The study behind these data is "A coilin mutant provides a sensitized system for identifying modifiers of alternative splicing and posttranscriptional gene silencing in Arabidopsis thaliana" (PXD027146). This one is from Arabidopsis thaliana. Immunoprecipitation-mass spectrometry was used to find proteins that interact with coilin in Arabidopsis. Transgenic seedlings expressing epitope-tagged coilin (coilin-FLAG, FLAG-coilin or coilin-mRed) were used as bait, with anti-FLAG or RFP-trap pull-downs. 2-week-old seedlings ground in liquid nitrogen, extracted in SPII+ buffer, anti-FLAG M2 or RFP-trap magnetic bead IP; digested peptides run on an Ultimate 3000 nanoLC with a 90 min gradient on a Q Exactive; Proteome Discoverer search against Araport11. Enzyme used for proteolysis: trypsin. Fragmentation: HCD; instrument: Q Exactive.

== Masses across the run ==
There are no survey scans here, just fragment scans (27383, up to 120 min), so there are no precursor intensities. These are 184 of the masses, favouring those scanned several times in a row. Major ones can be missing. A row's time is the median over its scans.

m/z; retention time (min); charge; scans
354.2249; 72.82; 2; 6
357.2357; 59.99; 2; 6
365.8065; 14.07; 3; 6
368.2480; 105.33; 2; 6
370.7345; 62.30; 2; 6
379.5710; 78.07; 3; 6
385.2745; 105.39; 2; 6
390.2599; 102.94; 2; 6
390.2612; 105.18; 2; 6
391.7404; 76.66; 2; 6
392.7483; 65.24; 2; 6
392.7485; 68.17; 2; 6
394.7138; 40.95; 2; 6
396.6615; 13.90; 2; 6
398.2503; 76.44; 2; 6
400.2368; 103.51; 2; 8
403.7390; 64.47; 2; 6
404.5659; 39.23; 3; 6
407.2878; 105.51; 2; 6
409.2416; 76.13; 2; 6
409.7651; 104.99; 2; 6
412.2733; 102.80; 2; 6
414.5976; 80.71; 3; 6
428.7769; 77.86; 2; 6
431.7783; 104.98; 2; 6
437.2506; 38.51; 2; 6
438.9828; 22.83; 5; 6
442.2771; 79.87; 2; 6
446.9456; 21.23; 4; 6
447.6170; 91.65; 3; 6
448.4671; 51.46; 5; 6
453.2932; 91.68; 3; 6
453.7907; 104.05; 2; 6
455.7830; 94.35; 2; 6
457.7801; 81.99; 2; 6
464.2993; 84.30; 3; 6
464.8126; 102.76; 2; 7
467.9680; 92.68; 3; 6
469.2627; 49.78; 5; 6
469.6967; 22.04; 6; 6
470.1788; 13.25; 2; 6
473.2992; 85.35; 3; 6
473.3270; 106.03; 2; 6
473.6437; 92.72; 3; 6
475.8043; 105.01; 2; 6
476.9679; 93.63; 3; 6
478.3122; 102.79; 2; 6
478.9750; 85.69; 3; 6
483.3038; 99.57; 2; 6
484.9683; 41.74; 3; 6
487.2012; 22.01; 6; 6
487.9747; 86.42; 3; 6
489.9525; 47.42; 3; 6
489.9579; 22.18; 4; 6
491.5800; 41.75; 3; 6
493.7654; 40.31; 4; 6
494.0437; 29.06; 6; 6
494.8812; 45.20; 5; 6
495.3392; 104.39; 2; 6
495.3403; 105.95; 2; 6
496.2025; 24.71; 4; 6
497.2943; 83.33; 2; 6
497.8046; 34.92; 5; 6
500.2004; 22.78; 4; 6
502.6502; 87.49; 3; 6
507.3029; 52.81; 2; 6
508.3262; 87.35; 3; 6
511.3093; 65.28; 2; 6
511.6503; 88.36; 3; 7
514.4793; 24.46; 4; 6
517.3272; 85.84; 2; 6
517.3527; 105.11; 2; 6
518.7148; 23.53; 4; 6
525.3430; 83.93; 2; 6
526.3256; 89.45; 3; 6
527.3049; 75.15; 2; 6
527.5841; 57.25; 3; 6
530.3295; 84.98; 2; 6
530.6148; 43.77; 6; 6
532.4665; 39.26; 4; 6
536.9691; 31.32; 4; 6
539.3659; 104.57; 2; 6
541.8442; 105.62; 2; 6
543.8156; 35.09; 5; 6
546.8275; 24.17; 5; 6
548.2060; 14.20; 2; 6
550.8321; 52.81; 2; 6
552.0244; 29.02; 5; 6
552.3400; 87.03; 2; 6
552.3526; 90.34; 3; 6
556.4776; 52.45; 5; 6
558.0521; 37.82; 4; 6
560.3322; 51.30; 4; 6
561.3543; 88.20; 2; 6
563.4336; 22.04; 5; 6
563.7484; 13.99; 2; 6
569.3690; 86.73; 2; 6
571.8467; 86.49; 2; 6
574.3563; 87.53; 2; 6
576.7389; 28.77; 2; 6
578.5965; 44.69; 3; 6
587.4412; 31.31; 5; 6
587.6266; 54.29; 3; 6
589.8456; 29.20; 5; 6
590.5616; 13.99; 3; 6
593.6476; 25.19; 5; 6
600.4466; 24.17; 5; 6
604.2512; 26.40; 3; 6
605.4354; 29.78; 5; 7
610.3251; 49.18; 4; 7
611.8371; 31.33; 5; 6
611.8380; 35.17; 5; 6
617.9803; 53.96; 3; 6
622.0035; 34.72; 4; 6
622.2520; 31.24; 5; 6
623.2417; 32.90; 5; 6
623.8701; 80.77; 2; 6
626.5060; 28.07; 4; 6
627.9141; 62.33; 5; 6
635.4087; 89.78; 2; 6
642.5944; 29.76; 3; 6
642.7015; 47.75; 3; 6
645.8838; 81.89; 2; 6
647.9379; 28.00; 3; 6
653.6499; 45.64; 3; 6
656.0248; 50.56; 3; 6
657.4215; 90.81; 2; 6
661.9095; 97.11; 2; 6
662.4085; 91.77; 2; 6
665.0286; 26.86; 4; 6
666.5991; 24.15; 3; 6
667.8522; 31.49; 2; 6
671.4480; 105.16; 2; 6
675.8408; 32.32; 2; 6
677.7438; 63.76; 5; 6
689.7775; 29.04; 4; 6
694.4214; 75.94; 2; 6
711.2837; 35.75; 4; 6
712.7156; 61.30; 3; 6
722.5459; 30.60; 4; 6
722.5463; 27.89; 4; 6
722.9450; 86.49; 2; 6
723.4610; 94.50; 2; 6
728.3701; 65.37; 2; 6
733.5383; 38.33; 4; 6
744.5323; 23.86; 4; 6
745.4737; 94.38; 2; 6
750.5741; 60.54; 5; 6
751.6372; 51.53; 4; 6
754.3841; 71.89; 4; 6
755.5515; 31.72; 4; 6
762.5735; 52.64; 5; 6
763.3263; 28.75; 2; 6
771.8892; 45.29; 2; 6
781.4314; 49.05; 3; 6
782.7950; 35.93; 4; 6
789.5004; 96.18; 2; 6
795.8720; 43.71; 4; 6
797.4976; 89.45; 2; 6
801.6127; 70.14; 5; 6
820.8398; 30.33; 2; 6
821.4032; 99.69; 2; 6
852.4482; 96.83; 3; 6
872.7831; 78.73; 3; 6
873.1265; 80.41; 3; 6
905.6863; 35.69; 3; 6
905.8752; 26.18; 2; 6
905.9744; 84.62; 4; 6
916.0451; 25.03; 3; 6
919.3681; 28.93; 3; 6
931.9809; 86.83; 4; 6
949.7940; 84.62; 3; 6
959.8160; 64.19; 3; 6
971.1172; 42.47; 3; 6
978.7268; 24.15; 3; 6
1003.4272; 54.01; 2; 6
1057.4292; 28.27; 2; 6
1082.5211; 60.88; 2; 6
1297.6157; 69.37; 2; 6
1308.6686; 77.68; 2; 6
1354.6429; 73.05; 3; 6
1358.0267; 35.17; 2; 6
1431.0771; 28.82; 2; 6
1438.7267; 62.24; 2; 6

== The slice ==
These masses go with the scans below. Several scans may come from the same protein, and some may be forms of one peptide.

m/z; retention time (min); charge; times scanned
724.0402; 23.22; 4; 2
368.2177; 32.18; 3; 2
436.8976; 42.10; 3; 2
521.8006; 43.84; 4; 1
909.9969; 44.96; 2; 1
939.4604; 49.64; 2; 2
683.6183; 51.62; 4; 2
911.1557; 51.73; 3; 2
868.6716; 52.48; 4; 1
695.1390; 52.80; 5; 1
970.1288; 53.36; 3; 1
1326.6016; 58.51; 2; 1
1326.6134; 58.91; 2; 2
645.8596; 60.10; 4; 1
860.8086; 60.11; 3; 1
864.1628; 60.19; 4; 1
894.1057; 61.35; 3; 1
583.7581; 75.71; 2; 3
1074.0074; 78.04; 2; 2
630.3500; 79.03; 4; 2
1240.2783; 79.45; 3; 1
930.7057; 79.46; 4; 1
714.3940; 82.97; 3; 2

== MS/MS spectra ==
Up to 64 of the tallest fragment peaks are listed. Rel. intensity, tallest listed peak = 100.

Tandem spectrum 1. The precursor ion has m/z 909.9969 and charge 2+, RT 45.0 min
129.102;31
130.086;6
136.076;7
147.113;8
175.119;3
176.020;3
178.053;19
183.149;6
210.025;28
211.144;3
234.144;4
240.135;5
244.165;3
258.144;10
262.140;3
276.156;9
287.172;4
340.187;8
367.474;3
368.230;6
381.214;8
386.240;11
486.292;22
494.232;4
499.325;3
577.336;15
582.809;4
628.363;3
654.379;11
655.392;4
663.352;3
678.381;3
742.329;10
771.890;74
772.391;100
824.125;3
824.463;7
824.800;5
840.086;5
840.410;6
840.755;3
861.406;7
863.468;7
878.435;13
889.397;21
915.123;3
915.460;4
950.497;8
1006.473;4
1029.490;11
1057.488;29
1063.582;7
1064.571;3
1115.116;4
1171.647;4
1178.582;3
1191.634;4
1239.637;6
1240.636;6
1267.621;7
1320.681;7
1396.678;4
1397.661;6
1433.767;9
Ion assignments: y1 147.11, y2 234.14, y3 381.21, y5 577.34, y6 678.38, y8 863.47, y9 950.50, y10 1063.58, y11 1191.63, y12 1320.68, y13 1433.77, b3 287.17, b4 386.24, b5 499.33, b6 628.36, y1-H2O 129.10, y1-NH3 130.09, b4-H2O 368.23
Assignment: ASKVLEQLSGQTPVFSK (almost certain, 99%)
Protein: Large ribosomal subunit protein uL5z (RPL11A, P42795) (or a close relative)

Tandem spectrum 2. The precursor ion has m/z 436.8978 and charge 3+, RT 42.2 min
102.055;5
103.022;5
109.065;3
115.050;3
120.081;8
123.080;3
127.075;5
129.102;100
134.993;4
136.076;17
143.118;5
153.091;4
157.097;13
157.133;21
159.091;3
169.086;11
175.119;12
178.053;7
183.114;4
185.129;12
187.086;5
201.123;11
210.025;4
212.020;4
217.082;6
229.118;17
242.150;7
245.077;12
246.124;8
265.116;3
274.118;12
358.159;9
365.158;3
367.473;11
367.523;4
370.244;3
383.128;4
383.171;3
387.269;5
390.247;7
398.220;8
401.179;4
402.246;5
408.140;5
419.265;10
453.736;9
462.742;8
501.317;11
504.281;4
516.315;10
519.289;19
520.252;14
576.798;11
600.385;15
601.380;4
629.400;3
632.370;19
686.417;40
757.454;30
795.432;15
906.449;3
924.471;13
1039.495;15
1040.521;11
Ion assignments: y3 390.25, y4 519.29, y5 632.37, y6 795.43, y6 2+ 398.22, y7 924.47, y7 2+ 462.74, y8 1039.50, y8 2+ 520.25, y9 2+ 576.80, b2 157.10, y2-NH3 2+ 109.07, y7-H2O 2+ 453.74, a2 129.10, int(ID-CO) 201.12, int(DE-CO) 217.08, int(ID) 229.12, int(DE) 245.08, int(IDE) 358.16, int(DEY) 408.14, imm. E 102.06, imm. Y 136.08
Assignment: GVIDEYLERSK (almost certain, 99%)
Protein: Photosystem I reaction center subunit N, chloroplastic (PSAN, P49107)

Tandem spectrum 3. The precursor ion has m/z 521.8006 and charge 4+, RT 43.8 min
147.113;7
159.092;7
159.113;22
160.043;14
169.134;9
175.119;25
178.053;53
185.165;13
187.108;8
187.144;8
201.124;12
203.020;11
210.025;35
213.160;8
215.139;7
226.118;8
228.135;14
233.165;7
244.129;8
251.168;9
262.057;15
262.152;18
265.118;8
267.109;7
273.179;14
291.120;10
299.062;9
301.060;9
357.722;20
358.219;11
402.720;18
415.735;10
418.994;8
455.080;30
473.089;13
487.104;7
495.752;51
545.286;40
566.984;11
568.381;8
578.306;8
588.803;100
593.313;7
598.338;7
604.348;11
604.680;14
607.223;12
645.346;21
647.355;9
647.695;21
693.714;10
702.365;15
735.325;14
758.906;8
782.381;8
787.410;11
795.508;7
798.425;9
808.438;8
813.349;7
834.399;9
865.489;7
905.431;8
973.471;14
Ion assignments: y1 175.12, y4 2+ 273.18, y7 2+ 402.72, y9 2+ 495.75, y10 2+ 545.29, y11 2+ 588.80, y12 2+ 645.35, y13 2+ 702.37, y14 2+ 758.91, y15 2+ 808.44, b2 228.14, b5 568.38, b7 795.51, y7-NH3 787.41, y9-NH3 973.47, int(SVG-H2O) 226.12, int(SVG) 244.13
Assignment: VQKLVLNISVGESGDRLTR (almost certain, 99%)
Protein: Large ribosomal subunit protein uL5z (RPL11A, P42795) (or a close relative)

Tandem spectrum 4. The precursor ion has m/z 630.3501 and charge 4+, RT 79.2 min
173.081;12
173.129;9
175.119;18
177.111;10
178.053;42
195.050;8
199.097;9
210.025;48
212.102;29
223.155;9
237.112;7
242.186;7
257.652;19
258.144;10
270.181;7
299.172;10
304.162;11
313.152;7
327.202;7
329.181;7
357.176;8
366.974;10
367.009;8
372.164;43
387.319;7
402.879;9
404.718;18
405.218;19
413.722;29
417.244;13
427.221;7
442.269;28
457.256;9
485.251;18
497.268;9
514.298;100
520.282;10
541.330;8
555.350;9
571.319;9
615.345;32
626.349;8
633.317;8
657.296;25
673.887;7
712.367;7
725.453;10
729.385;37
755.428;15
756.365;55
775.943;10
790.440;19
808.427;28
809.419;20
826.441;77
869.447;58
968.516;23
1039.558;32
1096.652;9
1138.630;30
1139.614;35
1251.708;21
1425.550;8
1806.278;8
Ion assignments: y1 175.12, y2 304.16, y3 417.24, y4 514.30, y4 2+ 257.65, y5 615.35, y6 729.39, y7 826.44, y7 2+ 413.72, y10 1139.61, y14 2+ 775.94, b3 372.16, b4 485.25, b6 657.30, b7 756.37, b8 869.45, b9 968.52, b10 1039.56, b10 2+ 520.28, b11 1138.63, b12 1251.71, b12 2+ 626.35, b15 2+ 790.44, y4-NH3 497.27, y5-H2O 2+ 299.17, y6-NH3 712.37, y7-H2O 808.43, y7-NH3 809.42, y7-H2O 2+ 404.72, y7-NH3 2+ 405.22, a4 457.26, int(PN) 212.10, int(IK) 242.19, int(KE) 258.14, int(VAV) 270.18, int(PNT) 313.15, int(KEA) 329.18
Assignment: YAHIGDVIVAVIKEAIPNTPLER (highly likely, 90%)
Protein: Large ribosomal subunit protein uL14c (rpl14, P56792)

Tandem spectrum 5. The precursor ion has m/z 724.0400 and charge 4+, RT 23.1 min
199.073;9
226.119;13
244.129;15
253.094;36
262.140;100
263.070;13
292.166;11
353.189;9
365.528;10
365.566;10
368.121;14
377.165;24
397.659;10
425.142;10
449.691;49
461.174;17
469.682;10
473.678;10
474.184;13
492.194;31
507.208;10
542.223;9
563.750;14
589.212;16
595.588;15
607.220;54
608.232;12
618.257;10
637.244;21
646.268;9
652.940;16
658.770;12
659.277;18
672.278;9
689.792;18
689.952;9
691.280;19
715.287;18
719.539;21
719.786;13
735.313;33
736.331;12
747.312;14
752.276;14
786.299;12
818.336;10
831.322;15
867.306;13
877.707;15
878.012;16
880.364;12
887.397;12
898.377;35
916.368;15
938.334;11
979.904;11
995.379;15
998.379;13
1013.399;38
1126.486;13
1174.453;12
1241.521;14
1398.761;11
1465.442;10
Ion assignments: no assignments
Assignment: no confident match

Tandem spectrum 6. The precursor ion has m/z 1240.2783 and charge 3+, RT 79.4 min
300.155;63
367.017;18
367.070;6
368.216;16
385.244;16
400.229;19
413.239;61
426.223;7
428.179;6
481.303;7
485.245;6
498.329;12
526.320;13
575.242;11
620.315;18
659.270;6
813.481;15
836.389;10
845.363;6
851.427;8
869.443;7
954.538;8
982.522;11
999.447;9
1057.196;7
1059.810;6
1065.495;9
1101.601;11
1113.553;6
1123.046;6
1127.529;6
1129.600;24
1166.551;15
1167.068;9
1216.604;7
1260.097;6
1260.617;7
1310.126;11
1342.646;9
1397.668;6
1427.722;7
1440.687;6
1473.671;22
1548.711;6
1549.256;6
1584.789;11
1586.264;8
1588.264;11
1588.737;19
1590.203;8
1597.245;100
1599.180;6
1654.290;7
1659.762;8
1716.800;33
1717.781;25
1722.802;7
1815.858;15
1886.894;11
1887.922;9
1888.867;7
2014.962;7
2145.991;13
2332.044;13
Ion assignments: y4 400.23, y6 620.32, y8 836.39, y9 999.45, y10 1127.53, y12 1342.65, y13 1473.67, y15 1659.76, y16 1716.80, y17 1815.86, y18 1886.89, y19 2014.96, y20 2145.99, y21 2+ 1123.05, y22 2+ 1166.55, y25 2+ 1310.13, y27 2+ 1440.69, y29 2+ 1548.71, y30 2+ 1597.25, b3 300.16, b4 413.24, b5 526.32, y30-H2O 2+ 1588.26, y30-NH3 2+ 1588.74, a4 385.24, a5 498.33, int(PSEN) 428.18, int(PSENF) 575.24
Assignment: GLELIPSENFTSVSVMQAVGSVMTNKYSEGYPGAR (almost certain, 99%)
Protein: Serine hydroxymethyltransferase 1, mitochondrial (SHM1, Q9SZJ5)

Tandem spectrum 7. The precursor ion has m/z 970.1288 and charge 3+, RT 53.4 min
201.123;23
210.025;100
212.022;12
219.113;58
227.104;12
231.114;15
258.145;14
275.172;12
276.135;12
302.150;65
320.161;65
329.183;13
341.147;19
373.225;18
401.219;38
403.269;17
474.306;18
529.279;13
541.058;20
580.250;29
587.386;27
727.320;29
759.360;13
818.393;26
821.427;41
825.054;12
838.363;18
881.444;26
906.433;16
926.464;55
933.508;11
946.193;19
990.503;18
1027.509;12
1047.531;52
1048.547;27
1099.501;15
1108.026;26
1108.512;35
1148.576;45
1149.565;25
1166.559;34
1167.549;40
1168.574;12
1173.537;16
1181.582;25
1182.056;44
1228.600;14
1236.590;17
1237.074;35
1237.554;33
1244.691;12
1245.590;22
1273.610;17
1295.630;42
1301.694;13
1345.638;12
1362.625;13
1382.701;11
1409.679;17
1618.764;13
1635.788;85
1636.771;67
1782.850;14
Ion assignments: y2 275.17, y3 403.27, y4 474.31, y5 587.39, y8 990.50, y9 1047.53, y10 1148.58, y11 1295.63, y12 1409.68, y14 1635.79, y14 2+ 818.39, y15 1782.85, y19 2+ 1108.03, y21 2+ 1245.59, y23 2+ 1345.64, b2 219.11, b3 320.16, b11 1273.61, y2-NH3 258.15, y14-NH3 1618.76, y19-NH3 2+ 1099.50, y21-H2O 2+ 1236.59, y21-NH3 2+ 1237.07, b3-H2O 302.15, b4-H2O 401.22, b5-H2O 529.28, b10-H2O 1108.51, int(TV) 201.12, int(PE) 227.10, int(QF) 276.14, int(TVQ) 329.18, int(PEN) 341.15, int(KFP) 373.23
Assignment: AFTVQFGSC[Carbamidomethyl]KFPENFTGC[Carbamidomethyl]QDLAKQK (almost certain, 99%)
Protein: Photosystem I reaction center subunit N, chloroplastic (PSAN, P49107)

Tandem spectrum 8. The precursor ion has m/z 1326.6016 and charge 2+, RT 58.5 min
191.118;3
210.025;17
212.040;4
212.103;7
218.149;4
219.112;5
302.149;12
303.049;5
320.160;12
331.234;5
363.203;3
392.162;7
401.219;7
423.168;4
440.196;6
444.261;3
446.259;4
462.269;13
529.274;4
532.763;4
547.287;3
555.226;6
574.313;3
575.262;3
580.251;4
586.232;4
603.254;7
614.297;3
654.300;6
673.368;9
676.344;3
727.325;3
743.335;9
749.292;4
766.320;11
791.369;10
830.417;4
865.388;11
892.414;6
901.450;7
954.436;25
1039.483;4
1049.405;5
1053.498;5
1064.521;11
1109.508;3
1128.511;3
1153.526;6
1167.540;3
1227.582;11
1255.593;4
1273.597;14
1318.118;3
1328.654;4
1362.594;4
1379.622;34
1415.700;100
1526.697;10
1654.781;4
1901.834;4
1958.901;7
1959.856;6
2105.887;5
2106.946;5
Against scan 7, this peptide measures about 256.18 Da lighter. The peaks in common include that scan's b2, b3 and b11. Moved by the same mass: scan 7's y9 to 791.37 (y7 here), y10 to 892.41 (y8 here), y12 to 1153.53 (y10 here), y14 to 1379.62 (y12 here), y15 to 1526.70 (y13 here).
Ion assignments: y2 218.15, y3 331.23, y4 446.26, y5 574.31, y7 791.37, y8 892.41, y9 1039.48, y10 1153.53, y12 1379.62, y13 1526.70, y14 1654.78, y16 1901.83, b2 219.11, b3 320.16, b5 547.29, b11 1273.60, y12-NH3 1362.59, b3-H2O 302.15, b4-H2O 401.22, b5-H2O 529.27, b6-H2O 676.34, b10-NH3 1109.51, b11-H2O 1255.59, a2 191.12
Assignment: AFTVQFGSC[Carbamidomethyl]KFPENFTGC[Carbamidomethyl]QDLAK (highly likely, 90%)
Protein: Photosystem I reaction center subunit N, chloroplastic (PSAN, P49107)

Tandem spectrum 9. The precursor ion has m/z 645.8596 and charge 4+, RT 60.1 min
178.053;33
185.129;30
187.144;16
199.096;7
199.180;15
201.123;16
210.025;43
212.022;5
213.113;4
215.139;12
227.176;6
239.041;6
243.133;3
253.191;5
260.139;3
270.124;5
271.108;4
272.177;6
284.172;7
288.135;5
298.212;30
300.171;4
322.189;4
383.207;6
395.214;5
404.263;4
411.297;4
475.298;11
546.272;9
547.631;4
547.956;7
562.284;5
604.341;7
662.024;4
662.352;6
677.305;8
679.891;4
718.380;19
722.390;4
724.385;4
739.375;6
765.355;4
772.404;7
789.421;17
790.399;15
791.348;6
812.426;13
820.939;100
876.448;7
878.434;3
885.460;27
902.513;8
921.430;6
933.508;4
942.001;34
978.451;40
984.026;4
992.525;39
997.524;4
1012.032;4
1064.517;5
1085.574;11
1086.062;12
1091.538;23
Ion assignments: y3 404.26, y4 475.30, y5 604.34, y6 718.38, y7 789.42, y7 2+ 395.21, y8 902.51, y15 2+ 820.94, y15 3+ 547.63, y16 2+ 885.46, y17 2+ 942.00, y18 2+ 992.53, y18 3+ 662.02, y19 2+ 1085.57, b2 185.13, b3 298.21, b4 411.30, y15-NH3 2+ 812.43, y16-H2O 2+ 876.45, int(TL-CO) 187.14, int(IL-CO) 199.18, int(TL) 215.14, int(IL) 227.18, int(LE) 243.13, int(WT-CO) 260.14, int(WT-H2O) 270.12, int(LW-CO) 272.18, int(WT) 288.14, int(LW) 300.17
Assignment: AILLWTLEPGERDALLANEATKR (almost certain, 99%)
Protein: Annexin D1 (ANN1, Q9SYT0)

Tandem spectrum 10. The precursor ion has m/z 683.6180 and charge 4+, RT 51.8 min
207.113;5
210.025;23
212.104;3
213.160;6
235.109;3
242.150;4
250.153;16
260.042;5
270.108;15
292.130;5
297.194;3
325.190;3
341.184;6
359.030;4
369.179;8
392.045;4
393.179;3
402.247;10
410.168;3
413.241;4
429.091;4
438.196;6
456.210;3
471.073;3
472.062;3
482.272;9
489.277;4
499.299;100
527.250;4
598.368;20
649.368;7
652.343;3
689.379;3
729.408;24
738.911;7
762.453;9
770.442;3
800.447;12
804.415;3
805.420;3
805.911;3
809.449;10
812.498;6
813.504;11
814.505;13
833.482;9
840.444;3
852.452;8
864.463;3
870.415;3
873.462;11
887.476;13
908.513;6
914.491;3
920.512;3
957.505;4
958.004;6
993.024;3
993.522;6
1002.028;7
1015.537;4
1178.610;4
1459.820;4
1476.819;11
Ion assignments: y4 402.25, y5 499.30, y5 2+ 250.15, y6 598.37, y7 729.41, y8 800.45, y9 887.48, y25 3+ 840.44, b2 213.16, b4 413.24, b6 649.37, b6 2+ 325.19, b7 762.45, b8 833.48, b9 920.51, b13 2+ 689.38, b14 1476.82, b14 2+ 738.91, b17 2+ 873.46, b20 2+ 1002.03, y5-NH3 482.27, b17-H2O 2+ 864.46, b18-NH3 2+ 914.49, b19-H2O 2+ 957.51, b19-NH3 2+ 958.00, b20-H2O 2+ 993.02, b20-NH3 2+ 993.52, int(PGG) 212.10, int(PGD) 270.11, int(VPGD) 369.18, int(PGDVS) 456.21, int(PGDVSA) 527.25
Assignment: VLEAVHIASNKNTVPGDVSAMVPGGIR (almost certain, 99%)
Protein: Serine hydroxymethyltransferase 1, mitochondrial (SHM1, Q9SZJ5)

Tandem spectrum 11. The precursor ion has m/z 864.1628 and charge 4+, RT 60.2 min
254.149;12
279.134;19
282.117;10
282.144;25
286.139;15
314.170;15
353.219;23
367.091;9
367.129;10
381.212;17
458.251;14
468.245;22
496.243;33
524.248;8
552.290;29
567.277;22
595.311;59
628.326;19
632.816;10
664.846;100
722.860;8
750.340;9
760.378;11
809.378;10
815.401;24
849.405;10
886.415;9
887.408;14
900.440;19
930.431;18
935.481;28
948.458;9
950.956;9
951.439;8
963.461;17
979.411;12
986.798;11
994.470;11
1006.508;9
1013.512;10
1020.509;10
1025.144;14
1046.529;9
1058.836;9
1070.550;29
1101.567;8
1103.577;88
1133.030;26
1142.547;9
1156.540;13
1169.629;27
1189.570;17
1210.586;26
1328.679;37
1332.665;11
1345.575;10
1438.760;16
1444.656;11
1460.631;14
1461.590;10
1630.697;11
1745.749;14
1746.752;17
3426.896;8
Ion assignments: y3 458.25, y4 595.31, y7 935.48, y7 2+ 468.25, y8 1006.51, y9 1103.58, y9 2+ 552.29, y11 1328.68, y11 2+ 664.85, y13 2+ 815.40, y16 2+ 950.96, y17 2+ 994.47, y20 2+ 1133.03, y27 3+ 986.80, y28 3+ 1025.14, b3 282.14, b4 381.21, b5 496.24, b6 567.28, b12 1189.57, a3 254.15, a4 353.22, int(SGH) 282.12, int(VDA) 286.14, int(VVD) 314.17
Assignment: [Gln->pyro-Glu]-QAVVDAVESGHIGGYSGDVWDPQPAPKDHPWR (highly likely, 90%)
Protein: Formate dehydrogenase, chloroplastic/mitochondrial (FDH1, Q9S7E4)

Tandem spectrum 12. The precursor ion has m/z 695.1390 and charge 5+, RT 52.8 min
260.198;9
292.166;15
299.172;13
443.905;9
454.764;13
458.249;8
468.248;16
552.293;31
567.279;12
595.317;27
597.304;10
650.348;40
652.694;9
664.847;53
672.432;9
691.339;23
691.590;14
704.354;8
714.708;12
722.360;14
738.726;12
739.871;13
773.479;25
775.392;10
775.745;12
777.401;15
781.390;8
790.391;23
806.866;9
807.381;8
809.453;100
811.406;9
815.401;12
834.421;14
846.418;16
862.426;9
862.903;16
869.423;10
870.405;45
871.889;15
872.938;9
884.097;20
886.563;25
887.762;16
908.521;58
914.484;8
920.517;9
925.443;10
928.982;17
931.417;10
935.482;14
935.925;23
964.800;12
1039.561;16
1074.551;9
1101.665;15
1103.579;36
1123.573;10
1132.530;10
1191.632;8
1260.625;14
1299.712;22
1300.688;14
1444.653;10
Ion assignments: y3 458.25, y4 595.32, y7 935.48, y7 2+ 468.25, y9 1103.58, y9 2+ 552.29, y11 2+ 664.85, y12 2+ 722.36, y13 2+ 815.40, b3 299.17, b6-NH3 567.28, b18-H2O 2+ 862.90, precursor-H2O 5+ 691.34
Assignment: QAVVDAVESGHIGGYSGDVWDPQPAPKDHPWR at M+1 (highly likely, 90%)
Protein: Formate dehydrogenase, chloroplastic/mitochondrial (FDH1, Q9S7E4)

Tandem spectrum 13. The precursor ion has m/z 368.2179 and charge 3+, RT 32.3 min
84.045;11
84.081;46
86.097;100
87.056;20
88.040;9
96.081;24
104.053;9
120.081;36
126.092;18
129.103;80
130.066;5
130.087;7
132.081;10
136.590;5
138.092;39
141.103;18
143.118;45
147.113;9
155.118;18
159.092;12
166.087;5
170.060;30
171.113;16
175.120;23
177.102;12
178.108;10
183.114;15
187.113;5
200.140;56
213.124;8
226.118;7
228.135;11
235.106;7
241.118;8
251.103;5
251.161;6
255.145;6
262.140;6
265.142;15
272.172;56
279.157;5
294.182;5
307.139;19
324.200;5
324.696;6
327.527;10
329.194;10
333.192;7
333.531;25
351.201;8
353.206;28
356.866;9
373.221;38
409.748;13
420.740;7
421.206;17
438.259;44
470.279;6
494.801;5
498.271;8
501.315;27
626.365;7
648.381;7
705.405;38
Ion assignments: y1 175.12, y2 272.17, y2 2+ 136.59, y3 373.22, y3 2+ 187.11, y4 501.32, y4 2+ 251.16, y5 648.38, y5 2+ 324.70, y6 705.41, y6 2+ 353.21, y7 2+ 409.75, y8 2+ 438.26, y9 2+ 494.80, b2 228.14, y2-NH3 255.15, y3-H2O 2+ 178.11, a1 87.06, a2 200.14, int(IG-CO) 143.12, int(IG) 171.11, int(GFK) 333.19, imm. K-NH3 84.08, imm. L/I 86.10, imm. F 120.08
Assignment: NIGLGFKTPR (almost certain, 99%)
Protein: Small ribosomal subunit protein uS17z (RPS11A, P16181) (or a close relative)

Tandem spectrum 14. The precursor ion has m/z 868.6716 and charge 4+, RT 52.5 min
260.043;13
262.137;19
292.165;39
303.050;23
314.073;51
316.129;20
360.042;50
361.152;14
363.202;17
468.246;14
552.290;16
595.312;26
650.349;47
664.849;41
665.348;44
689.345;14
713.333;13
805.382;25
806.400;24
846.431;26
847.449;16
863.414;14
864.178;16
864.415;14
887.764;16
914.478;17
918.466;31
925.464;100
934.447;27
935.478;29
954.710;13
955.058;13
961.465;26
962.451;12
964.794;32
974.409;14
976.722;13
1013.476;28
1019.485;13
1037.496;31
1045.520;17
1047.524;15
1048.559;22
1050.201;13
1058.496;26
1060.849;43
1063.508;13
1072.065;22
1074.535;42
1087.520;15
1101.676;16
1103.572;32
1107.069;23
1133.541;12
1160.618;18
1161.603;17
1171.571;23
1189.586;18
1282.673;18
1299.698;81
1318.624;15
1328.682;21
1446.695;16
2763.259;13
Ion assignments: y4 595.31, y7 935.48, y7 2+ 468.25, y9 1103.57, y9 2+ 552.29, y11 1328.68, y11 2+ 664.85, y21 2+ 1189.59, b30 3+ 1037.50, y7-NH3 918.47, y13-H2O 2+ 806.40, b17-H2O 2+ 805.38, precursor-NH3 4+ 864.18, y11 2+ isotope 665.35
Assignment: QAVVDAVESGHIGGYSGDVWDPQPAPKDHPWR at M+1 (about even, 60%)
Protein: Formate dehydrogenase, chloroplastic/mitochondrial (FDH1, Q9S7E4), if the peptide is right

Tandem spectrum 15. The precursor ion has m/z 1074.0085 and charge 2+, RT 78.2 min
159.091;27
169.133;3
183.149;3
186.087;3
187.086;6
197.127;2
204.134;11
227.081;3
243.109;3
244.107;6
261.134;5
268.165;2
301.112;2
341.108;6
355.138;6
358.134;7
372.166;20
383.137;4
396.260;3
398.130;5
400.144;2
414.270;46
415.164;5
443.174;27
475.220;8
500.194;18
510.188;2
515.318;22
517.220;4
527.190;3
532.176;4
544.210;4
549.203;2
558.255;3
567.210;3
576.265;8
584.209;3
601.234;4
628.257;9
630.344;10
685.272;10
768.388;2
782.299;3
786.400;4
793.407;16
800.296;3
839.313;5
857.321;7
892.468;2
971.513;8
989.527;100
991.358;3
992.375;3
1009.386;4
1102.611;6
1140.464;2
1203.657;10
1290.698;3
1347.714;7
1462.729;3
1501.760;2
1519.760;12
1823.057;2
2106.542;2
Ion assignments: no assignments
Assignment: no reliable match

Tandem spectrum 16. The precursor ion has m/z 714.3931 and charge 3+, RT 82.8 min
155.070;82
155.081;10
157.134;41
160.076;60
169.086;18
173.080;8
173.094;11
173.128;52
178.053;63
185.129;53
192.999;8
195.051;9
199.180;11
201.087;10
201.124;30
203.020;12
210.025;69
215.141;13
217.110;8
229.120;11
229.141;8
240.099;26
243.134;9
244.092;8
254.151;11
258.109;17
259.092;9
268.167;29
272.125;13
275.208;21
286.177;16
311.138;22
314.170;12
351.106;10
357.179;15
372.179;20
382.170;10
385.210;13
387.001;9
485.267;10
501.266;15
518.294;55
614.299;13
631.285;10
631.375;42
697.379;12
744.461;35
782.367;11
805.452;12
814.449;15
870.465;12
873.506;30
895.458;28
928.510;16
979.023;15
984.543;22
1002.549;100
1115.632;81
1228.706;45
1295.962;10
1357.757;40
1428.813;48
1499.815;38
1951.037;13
Ion assignments: y2 275.21, y4 518.29, y5 631.38, y6 744.46, y7 873.51, y8 1002.55, y9 1115.63, y10 1228.71, y11 1357.76, y14 2+ 814.45, y16 2+ 928.51, y17 2+ 979.02, b2 185.13, b3 286.18, y4-NH3 501.27, y8-H2O 984.54, y14-H2O 2+ 805.45, y15-NH3 2+ 870.47, b3-H2O 268.17, b9-H2O 895.46, a2 157.13, int(AT-H2O) 155.08, int(AT) 173.09, int(TV-CO) 173.13, int(AE) 201.09, int(TV) 201.12, int(EL-CO) 215.14, int(VE) 229.12, int(EQ-H2O) 240.10, int(EL) 243.13, int(NE) 244.09, int(EQ) 258.11, int(EE) 259.09, int(AAE) 272.13, int(AEL) 314.17, int(VEQ) 357.18, int(IEE) 372.18, int(AAEL) 385.21
Assignment: IATVEQAAELIEELINEKK (almost certain, 99%)
Protein: Acyl carrier protein 1, chloroplastic (ACP1, P11829)

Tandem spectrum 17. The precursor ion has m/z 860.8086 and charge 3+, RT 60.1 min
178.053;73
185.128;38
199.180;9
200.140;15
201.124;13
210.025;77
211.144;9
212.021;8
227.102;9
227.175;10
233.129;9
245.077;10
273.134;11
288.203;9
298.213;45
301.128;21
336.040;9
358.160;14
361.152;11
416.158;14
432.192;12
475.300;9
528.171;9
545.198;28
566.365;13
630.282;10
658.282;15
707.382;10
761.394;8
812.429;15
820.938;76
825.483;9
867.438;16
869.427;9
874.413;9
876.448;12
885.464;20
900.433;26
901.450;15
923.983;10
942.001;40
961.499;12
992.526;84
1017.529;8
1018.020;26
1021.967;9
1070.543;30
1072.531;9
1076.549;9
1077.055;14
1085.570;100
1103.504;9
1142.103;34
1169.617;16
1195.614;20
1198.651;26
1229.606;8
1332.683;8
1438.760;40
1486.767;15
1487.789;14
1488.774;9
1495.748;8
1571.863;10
The same neutral mass as scan 9, at another charge and at about the same time. The peaks in common include scan 9's b2, b3, y4, y15 2+, y16 2+, y17 2+, y18 2+ and y19 2+.
Ion assignments: y4 475.30, y15 2+ 820.94, y16 2+ 885.46, y17 2+ 942.00, y18 2+ 992.53, y19 2+ 1085.57, y20 2+ 1142.10, y21 2+ 1198.65, b2 185.13, b3 298.21, y15-NH3 2+ 812.43, y16-H2O 2+ 876.45, y19-H2O 2+ 1076.55, y19-NH3 2+ 1077.06, int(IL-CO) 199.18, int(EP) 227.10, int(IL) 227.18
Assignment: AILLWTLEPGERDALLANEATKR (highly likely, 90%)
Protein: Annexin D1 (ANN1, Q9SYT0)

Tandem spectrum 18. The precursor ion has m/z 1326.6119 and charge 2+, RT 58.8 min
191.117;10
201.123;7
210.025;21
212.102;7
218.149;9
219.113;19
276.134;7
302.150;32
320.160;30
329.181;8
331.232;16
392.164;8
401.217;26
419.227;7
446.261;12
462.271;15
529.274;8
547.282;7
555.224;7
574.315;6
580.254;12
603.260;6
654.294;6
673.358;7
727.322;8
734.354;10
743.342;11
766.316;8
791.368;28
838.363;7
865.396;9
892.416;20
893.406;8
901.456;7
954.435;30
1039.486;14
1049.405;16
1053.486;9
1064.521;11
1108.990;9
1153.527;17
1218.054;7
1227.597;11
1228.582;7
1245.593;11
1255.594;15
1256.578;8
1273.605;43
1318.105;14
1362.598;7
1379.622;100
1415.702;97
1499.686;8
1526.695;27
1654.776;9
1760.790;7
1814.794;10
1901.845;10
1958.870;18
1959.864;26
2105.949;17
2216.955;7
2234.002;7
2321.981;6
Same precursor as scan 8 and at about the same time. Shared peaks include that scan's y7, y8, y9, y10, y12, y13, y14 and y16.
Ion assignments: y2 218.15, y3 331.23, y4 446.26, y5 574.32, y6 734.35, y7 791.37, y8 892.42, y9 1039.49, y10 1153.53, y12 1379.62, y13 1526.70, y14 1654.78, y15 1814.79, y16 1901.85, y17 1958.87, y18 2105.95, y18 2+ 1053.49, y19 2234.00, b2 219.11, b3 320.16, b4 419.23, b5 547.28, b11 1273.61, b13 1499.69, b15 1760.79, b20 2321.98, b21 2+ 1218.05, y2-NH3 201.12, y12-NH3 1362.60, y19-NH3 2216.96, y19-NH3 2+ 1108.99, b3-H2O 302.15, b4-H2O 401.22, b5-H2O 529.27, b11-H2O 1255.59, b11-NH3 1256.58, a2 191.12, precursor-NH3 2+ 1318.11, int(QF) 276.13, int(TVQ) 329.18, y17 isotope 1959.86
Assignment: AFTVQFGSC[Carbamidomethyl]KFPENFTGC[Carbamidomethyl]QDLAK (almost certain, 99%)
Protein: Photosystem I reaction center subunit N, chloroplastic (PSAN, P49107)

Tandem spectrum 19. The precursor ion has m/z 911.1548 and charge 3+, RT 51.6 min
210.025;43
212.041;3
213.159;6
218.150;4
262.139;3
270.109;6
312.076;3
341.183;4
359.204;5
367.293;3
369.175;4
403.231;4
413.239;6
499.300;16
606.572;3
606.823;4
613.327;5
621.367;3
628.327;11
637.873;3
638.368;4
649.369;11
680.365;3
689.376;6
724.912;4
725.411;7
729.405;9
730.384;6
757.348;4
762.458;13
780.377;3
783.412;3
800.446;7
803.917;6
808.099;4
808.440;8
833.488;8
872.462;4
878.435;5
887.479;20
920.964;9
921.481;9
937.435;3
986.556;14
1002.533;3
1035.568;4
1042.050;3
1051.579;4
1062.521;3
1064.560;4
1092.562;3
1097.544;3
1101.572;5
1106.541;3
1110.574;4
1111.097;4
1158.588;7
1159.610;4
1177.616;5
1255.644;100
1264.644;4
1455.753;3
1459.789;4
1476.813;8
Same neutral mass as scan 10, at another charge and at about the same time. Recurring here: scan 10's b7, b8, b13 2+, b14, y5, y7, y8 and y9.
Ion assignments: y5 499.30, y7 729.41, y8 800.45, y9 887.48, y10 986.56, y11 1101.57, y12 1158.59, y13 1255.64, y13 2+ 628.33, y15 1455.75, y21 2+ 1042.05, y22 2+ 1110.57, b2 213.16, b4 413.24, b6 649.37, b7 762.46, b8 833.49, b13 2+ 689.38, b14 1476.81, y8-NH3 783.41, b13-H2O 2+ 680.37, b14-NH3 1459.79, a6 621.37, int(PGD) 270.11, int(VPGD) 369.18
Assignment: VLEAVHIASNKNTVPGDVSAMVPGGIR (almost certain, 99%)
Protein: Serine hydroxymethyltransferase 1, mitochondrial (SHM1, Q9SZJ5)

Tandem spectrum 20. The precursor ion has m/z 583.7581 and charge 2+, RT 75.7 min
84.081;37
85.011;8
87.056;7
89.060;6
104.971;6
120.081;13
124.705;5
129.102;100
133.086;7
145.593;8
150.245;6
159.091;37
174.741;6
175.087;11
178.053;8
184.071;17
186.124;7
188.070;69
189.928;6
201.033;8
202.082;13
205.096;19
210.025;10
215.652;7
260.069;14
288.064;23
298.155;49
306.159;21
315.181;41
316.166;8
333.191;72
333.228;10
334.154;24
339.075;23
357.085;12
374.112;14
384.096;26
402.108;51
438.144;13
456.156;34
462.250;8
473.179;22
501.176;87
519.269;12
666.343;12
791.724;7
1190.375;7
Ion assignments: y1 205.10, y2 333.19, y3 519.27, y4 666.34, b2 201.03, b3 288.06, b4 402.11, b5 501.18, y2-H2O 315.18, y2-NH3 316.17, b4-H2O 384.10, a3 260.07, a4 374.11, a5 473.18, int(FWK) 462.25, imm. K-NH3 84.08, imm. N 87.06, imm. F 120.08, imm. W 159.09
Assignment: C[Pyro-carbamidomethyl]GSNVFWKW (more likely than not, 75%)
Protein: Photosystem I reaction center subunit N, chloroplastic (PSAN, P49107), if the peptide is right

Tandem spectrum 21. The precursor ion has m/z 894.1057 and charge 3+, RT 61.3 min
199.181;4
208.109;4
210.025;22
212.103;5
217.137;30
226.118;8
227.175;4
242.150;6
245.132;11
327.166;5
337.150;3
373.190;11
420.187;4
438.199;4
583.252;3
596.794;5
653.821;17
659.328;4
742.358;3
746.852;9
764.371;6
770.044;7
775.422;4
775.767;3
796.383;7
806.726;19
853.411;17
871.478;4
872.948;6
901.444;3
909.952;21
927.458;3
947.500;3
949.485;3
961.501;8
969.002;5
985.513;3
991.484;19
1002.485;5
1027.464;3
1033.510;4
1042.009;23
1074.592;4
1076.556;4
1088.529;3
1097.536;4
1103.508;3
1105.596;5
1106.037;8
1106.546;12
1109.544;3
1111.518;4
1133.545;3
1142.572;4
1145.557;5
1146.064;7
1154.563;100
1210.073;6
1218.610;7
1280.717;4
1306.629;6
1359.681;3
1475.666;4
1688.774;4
Ion assignments: y10 2+ 596.79, y11 1306.63, y11 2+ 653.82, y13 2+ 746.85, y14 2+ 796.38, y15 2+ 853.41, y16 2+ 909.95, y17 2+ 991.48, y18 2+ 1042.01, y19 2+ 1106.04, y20 2+ 1154.56, y20 3+ 770.04, b2 245.13, b3 373.19, y9-NH3 1088.53, y13-NH3 1475.67, y15-NH3 1688.77, y16-NH3 2+ 901.44, y20-H2O 2+ 1145.56, y21-NH3 2+ 1210.07, a2 217.14, int(QP) 226.12, int(IQ) 242.15, int(PQT) 327.17, y19 2+ isotope 1106.55, y20-H2O 2+ isotope 1146.06
Assignment: MIQPQTYLNVADNSGARELMC[Carbamidomethyl]IR (almost certain, 99%)
Protein: Large ribosomal subunit protein uL14c (rpl14, P56792)

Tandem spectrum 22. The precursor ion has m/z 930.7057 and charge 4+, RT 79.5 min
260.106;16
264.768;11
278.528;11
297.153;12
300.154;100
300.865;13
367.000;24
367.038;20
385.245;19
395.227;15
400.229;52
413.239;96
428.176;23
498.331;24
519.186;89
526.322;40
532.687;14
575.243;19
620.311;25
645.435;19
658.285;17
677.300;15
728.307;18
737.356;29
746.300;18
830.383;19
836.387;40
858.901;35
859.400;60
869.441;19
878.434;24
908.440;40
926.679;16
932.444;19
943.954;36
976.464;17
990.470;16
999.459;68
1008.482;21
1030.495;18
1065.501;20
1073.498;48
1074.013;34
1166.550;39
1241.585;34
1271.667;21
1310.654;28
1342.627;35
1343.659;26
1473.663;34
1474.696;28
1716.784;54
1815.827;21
Ion assignments: y4 400.23, y6 620.31, y8 836.39, y9 999.46, y11 1241.59, y12 1342.63, y13 1473.66, y15 2+ 830.38, y16 1716.78, y16 2+ 858.90, y17 2+ 908.44, y18 2+ 943.95, y20 2+ 1073.50, y22 2+ 1166.55, b3 300.15, b4 413.24, b5 526.32, b4-H2O 395.23, a4 385.25, int(MQ) 260.11, int(PSEN) 428.18, int(PSENF) 575.24, y16 2+ isotope 859.40
Assignment: GLELIPSENFTSVSVMQAVGSVMTNKYSEGYPGAR at M+1 (more likely than not, 70%) / GLELIPSEN[Deamidated]FTSVSVMQAVGSVMTNKYSEGYPGAR (less likely, 20%)
Protein: Serine hydroxymethyltransferase 1, mitochondrial (SHM1, Q9SZJ5)

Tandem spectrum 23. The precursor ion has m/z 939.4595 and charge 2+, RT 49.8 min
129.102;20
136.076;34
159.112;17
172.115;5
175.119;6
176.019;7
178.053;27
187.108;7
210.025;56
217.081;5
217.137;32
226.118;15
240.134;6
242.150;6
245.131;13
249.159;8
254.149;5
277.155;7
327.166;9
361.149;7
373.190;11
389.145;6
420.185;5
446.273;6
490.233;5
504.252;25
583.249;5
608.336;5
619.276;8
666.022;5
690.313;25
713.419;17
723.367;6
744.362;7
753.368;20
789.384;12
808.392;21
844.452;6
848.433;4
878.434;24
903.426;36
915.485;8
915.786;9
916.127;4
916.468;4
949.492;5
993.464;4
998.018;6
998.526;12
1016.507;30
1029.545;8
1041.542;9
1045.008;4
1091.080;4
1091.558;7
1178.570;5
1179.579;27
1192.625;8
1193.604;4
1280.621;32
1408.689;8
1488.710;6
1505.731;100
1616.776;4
Relative to scan 21, this peptide measures about 802.39 Da lighter. Shared peaks include scan 21's b2 and b3. Shifted by that mass, divided by the ion's charge: that scan's y20 2+ to 753.37 (y14 2+ here).
Ion assignments: y1 175.12, y5 504.25, y6 619.28, y7 690.31, y8 789.38, y9 903.43, y10 1016.51, y11 1179.58, y12 1280.62, y13 1408.69, y14 1505.73, y14 2+ 753.37, b2 245.13, b3 373.19, b13 1488.71, y14-H2O 2+ 744.36, y15-NH3 1616.78, y15-H2O 2+ 808.39, a2 217.14, int(QP) 226.12, int(IQ) 242.15, int(YL-CO) 249.16, int(YL) 277.16, int(PQT) 327.17, imm. Y 136.08
Assignment: MIQPQTYLNVADNSGAR (almost certain, 99%)
Protein: Large ribosomal subunit protein uL14c (rpl14, P56792)

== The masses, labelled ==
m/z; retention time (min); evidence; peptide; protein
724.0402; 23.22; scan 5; unlabelled; -
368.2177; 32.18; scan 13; NIGLGFKTPR; RPS11A (or a close relative)
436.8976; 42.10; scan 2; GVIDEYLERSK; PSAN
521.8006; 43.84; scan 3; VQKLVLNISVGESGDRLTR; RPL11A (or a close relative)
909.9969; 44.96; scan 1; ASKVLEQLSGQTPVFSK; RPL11A (or a close relative)
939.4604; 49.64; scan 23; MIQPQTYLNVADNSGAR; rpl14
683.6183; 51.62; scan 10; VLEAVHIASNKNTVPGDVSAMVPGGIR; SHM1
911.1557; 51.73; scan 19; VLEAVHIASNKNTVPGDVSAMVPGGIR; SHM1
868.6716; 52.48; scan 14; QAVVDAVESGHIGGYSGDVWDPQPAPKDHPWR at M+1 (uncertain); FDH1, if the peptide is right
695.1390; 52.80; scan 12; QAVVDAVESGHIGGYSGDVWDPQPAPKDHPWR at M+1; FDH1
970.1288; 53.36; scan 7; AFTVQFGSC[Carbamidomethyl]KFPENFTGC[Carbamidomethyl]QDLAKQK; PSAN
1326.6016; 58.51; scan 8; AFTVQFGSC[Carbamidomethyl]KFPENFTGC[Carbamidomethyl]QDLAK; PSAN
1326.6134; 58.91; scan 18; AFTVQFGSC[Carbamidomethyl]KFPENFTGC[Carbamidomethyl]QDLAK; PSAN
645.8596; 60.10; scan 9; AILLWTLEPGERDALLANEATKR; ANN1
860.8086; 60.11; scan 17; AILLWTLEPGERDALLANEATKR; ANN1
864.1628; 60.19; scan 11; [Gln->pyro-Glu]-QAVVDAVESGHIGGYSGDVWDPQPAPKDHPWR; FDH1
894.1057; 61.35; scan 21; MIQPQTYLNVADNSGARELMC[Carbamidomethyl]IR; rpl14
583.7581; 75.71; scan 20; C[Pyro-carbamidomethyl]GSNVFWKW (uncertain); PSAN, if the peptide is right
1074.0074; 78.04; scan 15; unlabelled; -
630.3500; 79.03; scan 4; YAHIGDVIVAVIKEAIPNTPLER; rpl14
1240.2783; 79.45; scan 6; GLELIPSENFTSVSVMQAVGSVMTNKYSEGYPGAR; SHM1
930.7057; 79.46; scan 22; GLELIPSENFTSVSVMQAVGSVMTNKYSEGYPGAR at M+1 (uncertain); SHM1
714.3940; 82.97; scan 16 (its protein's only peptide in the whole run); IATVEQAAELIEELINEKK; ACP1 (rests on one peptide)

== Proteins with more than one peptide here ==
- Scans 1 and 3: 2 peptides of Large ribosomal subunit protein uL5z (RPL11A, P42795). These scans cover residues 16-51 of its 182 residues. Each could also come from a close relative.
- Scans 2, 7, 8 and 18: 3 peptides of Photosystem I reaction center subunit N, chloroplastic (PSAN, P49107). These scans cover residues 87-97 and 118-142 of its 171 residues. Scan 20 may belong here too.
- Scans 4, 21 and 23: 3 peptides of Large ribosomal subunit protein uL14c (rpl14, P56792). These scans cover residues 1-23 and 32-54 of its 122 residues.
- Scans 6, 10, 19 and 22: 2 peptides of Serine hydroxymethyltransferase 1, mitochondrial (SHM1, Q9SZJ5). These scans cover residues 76-110 and 404-430 of its 517 residues.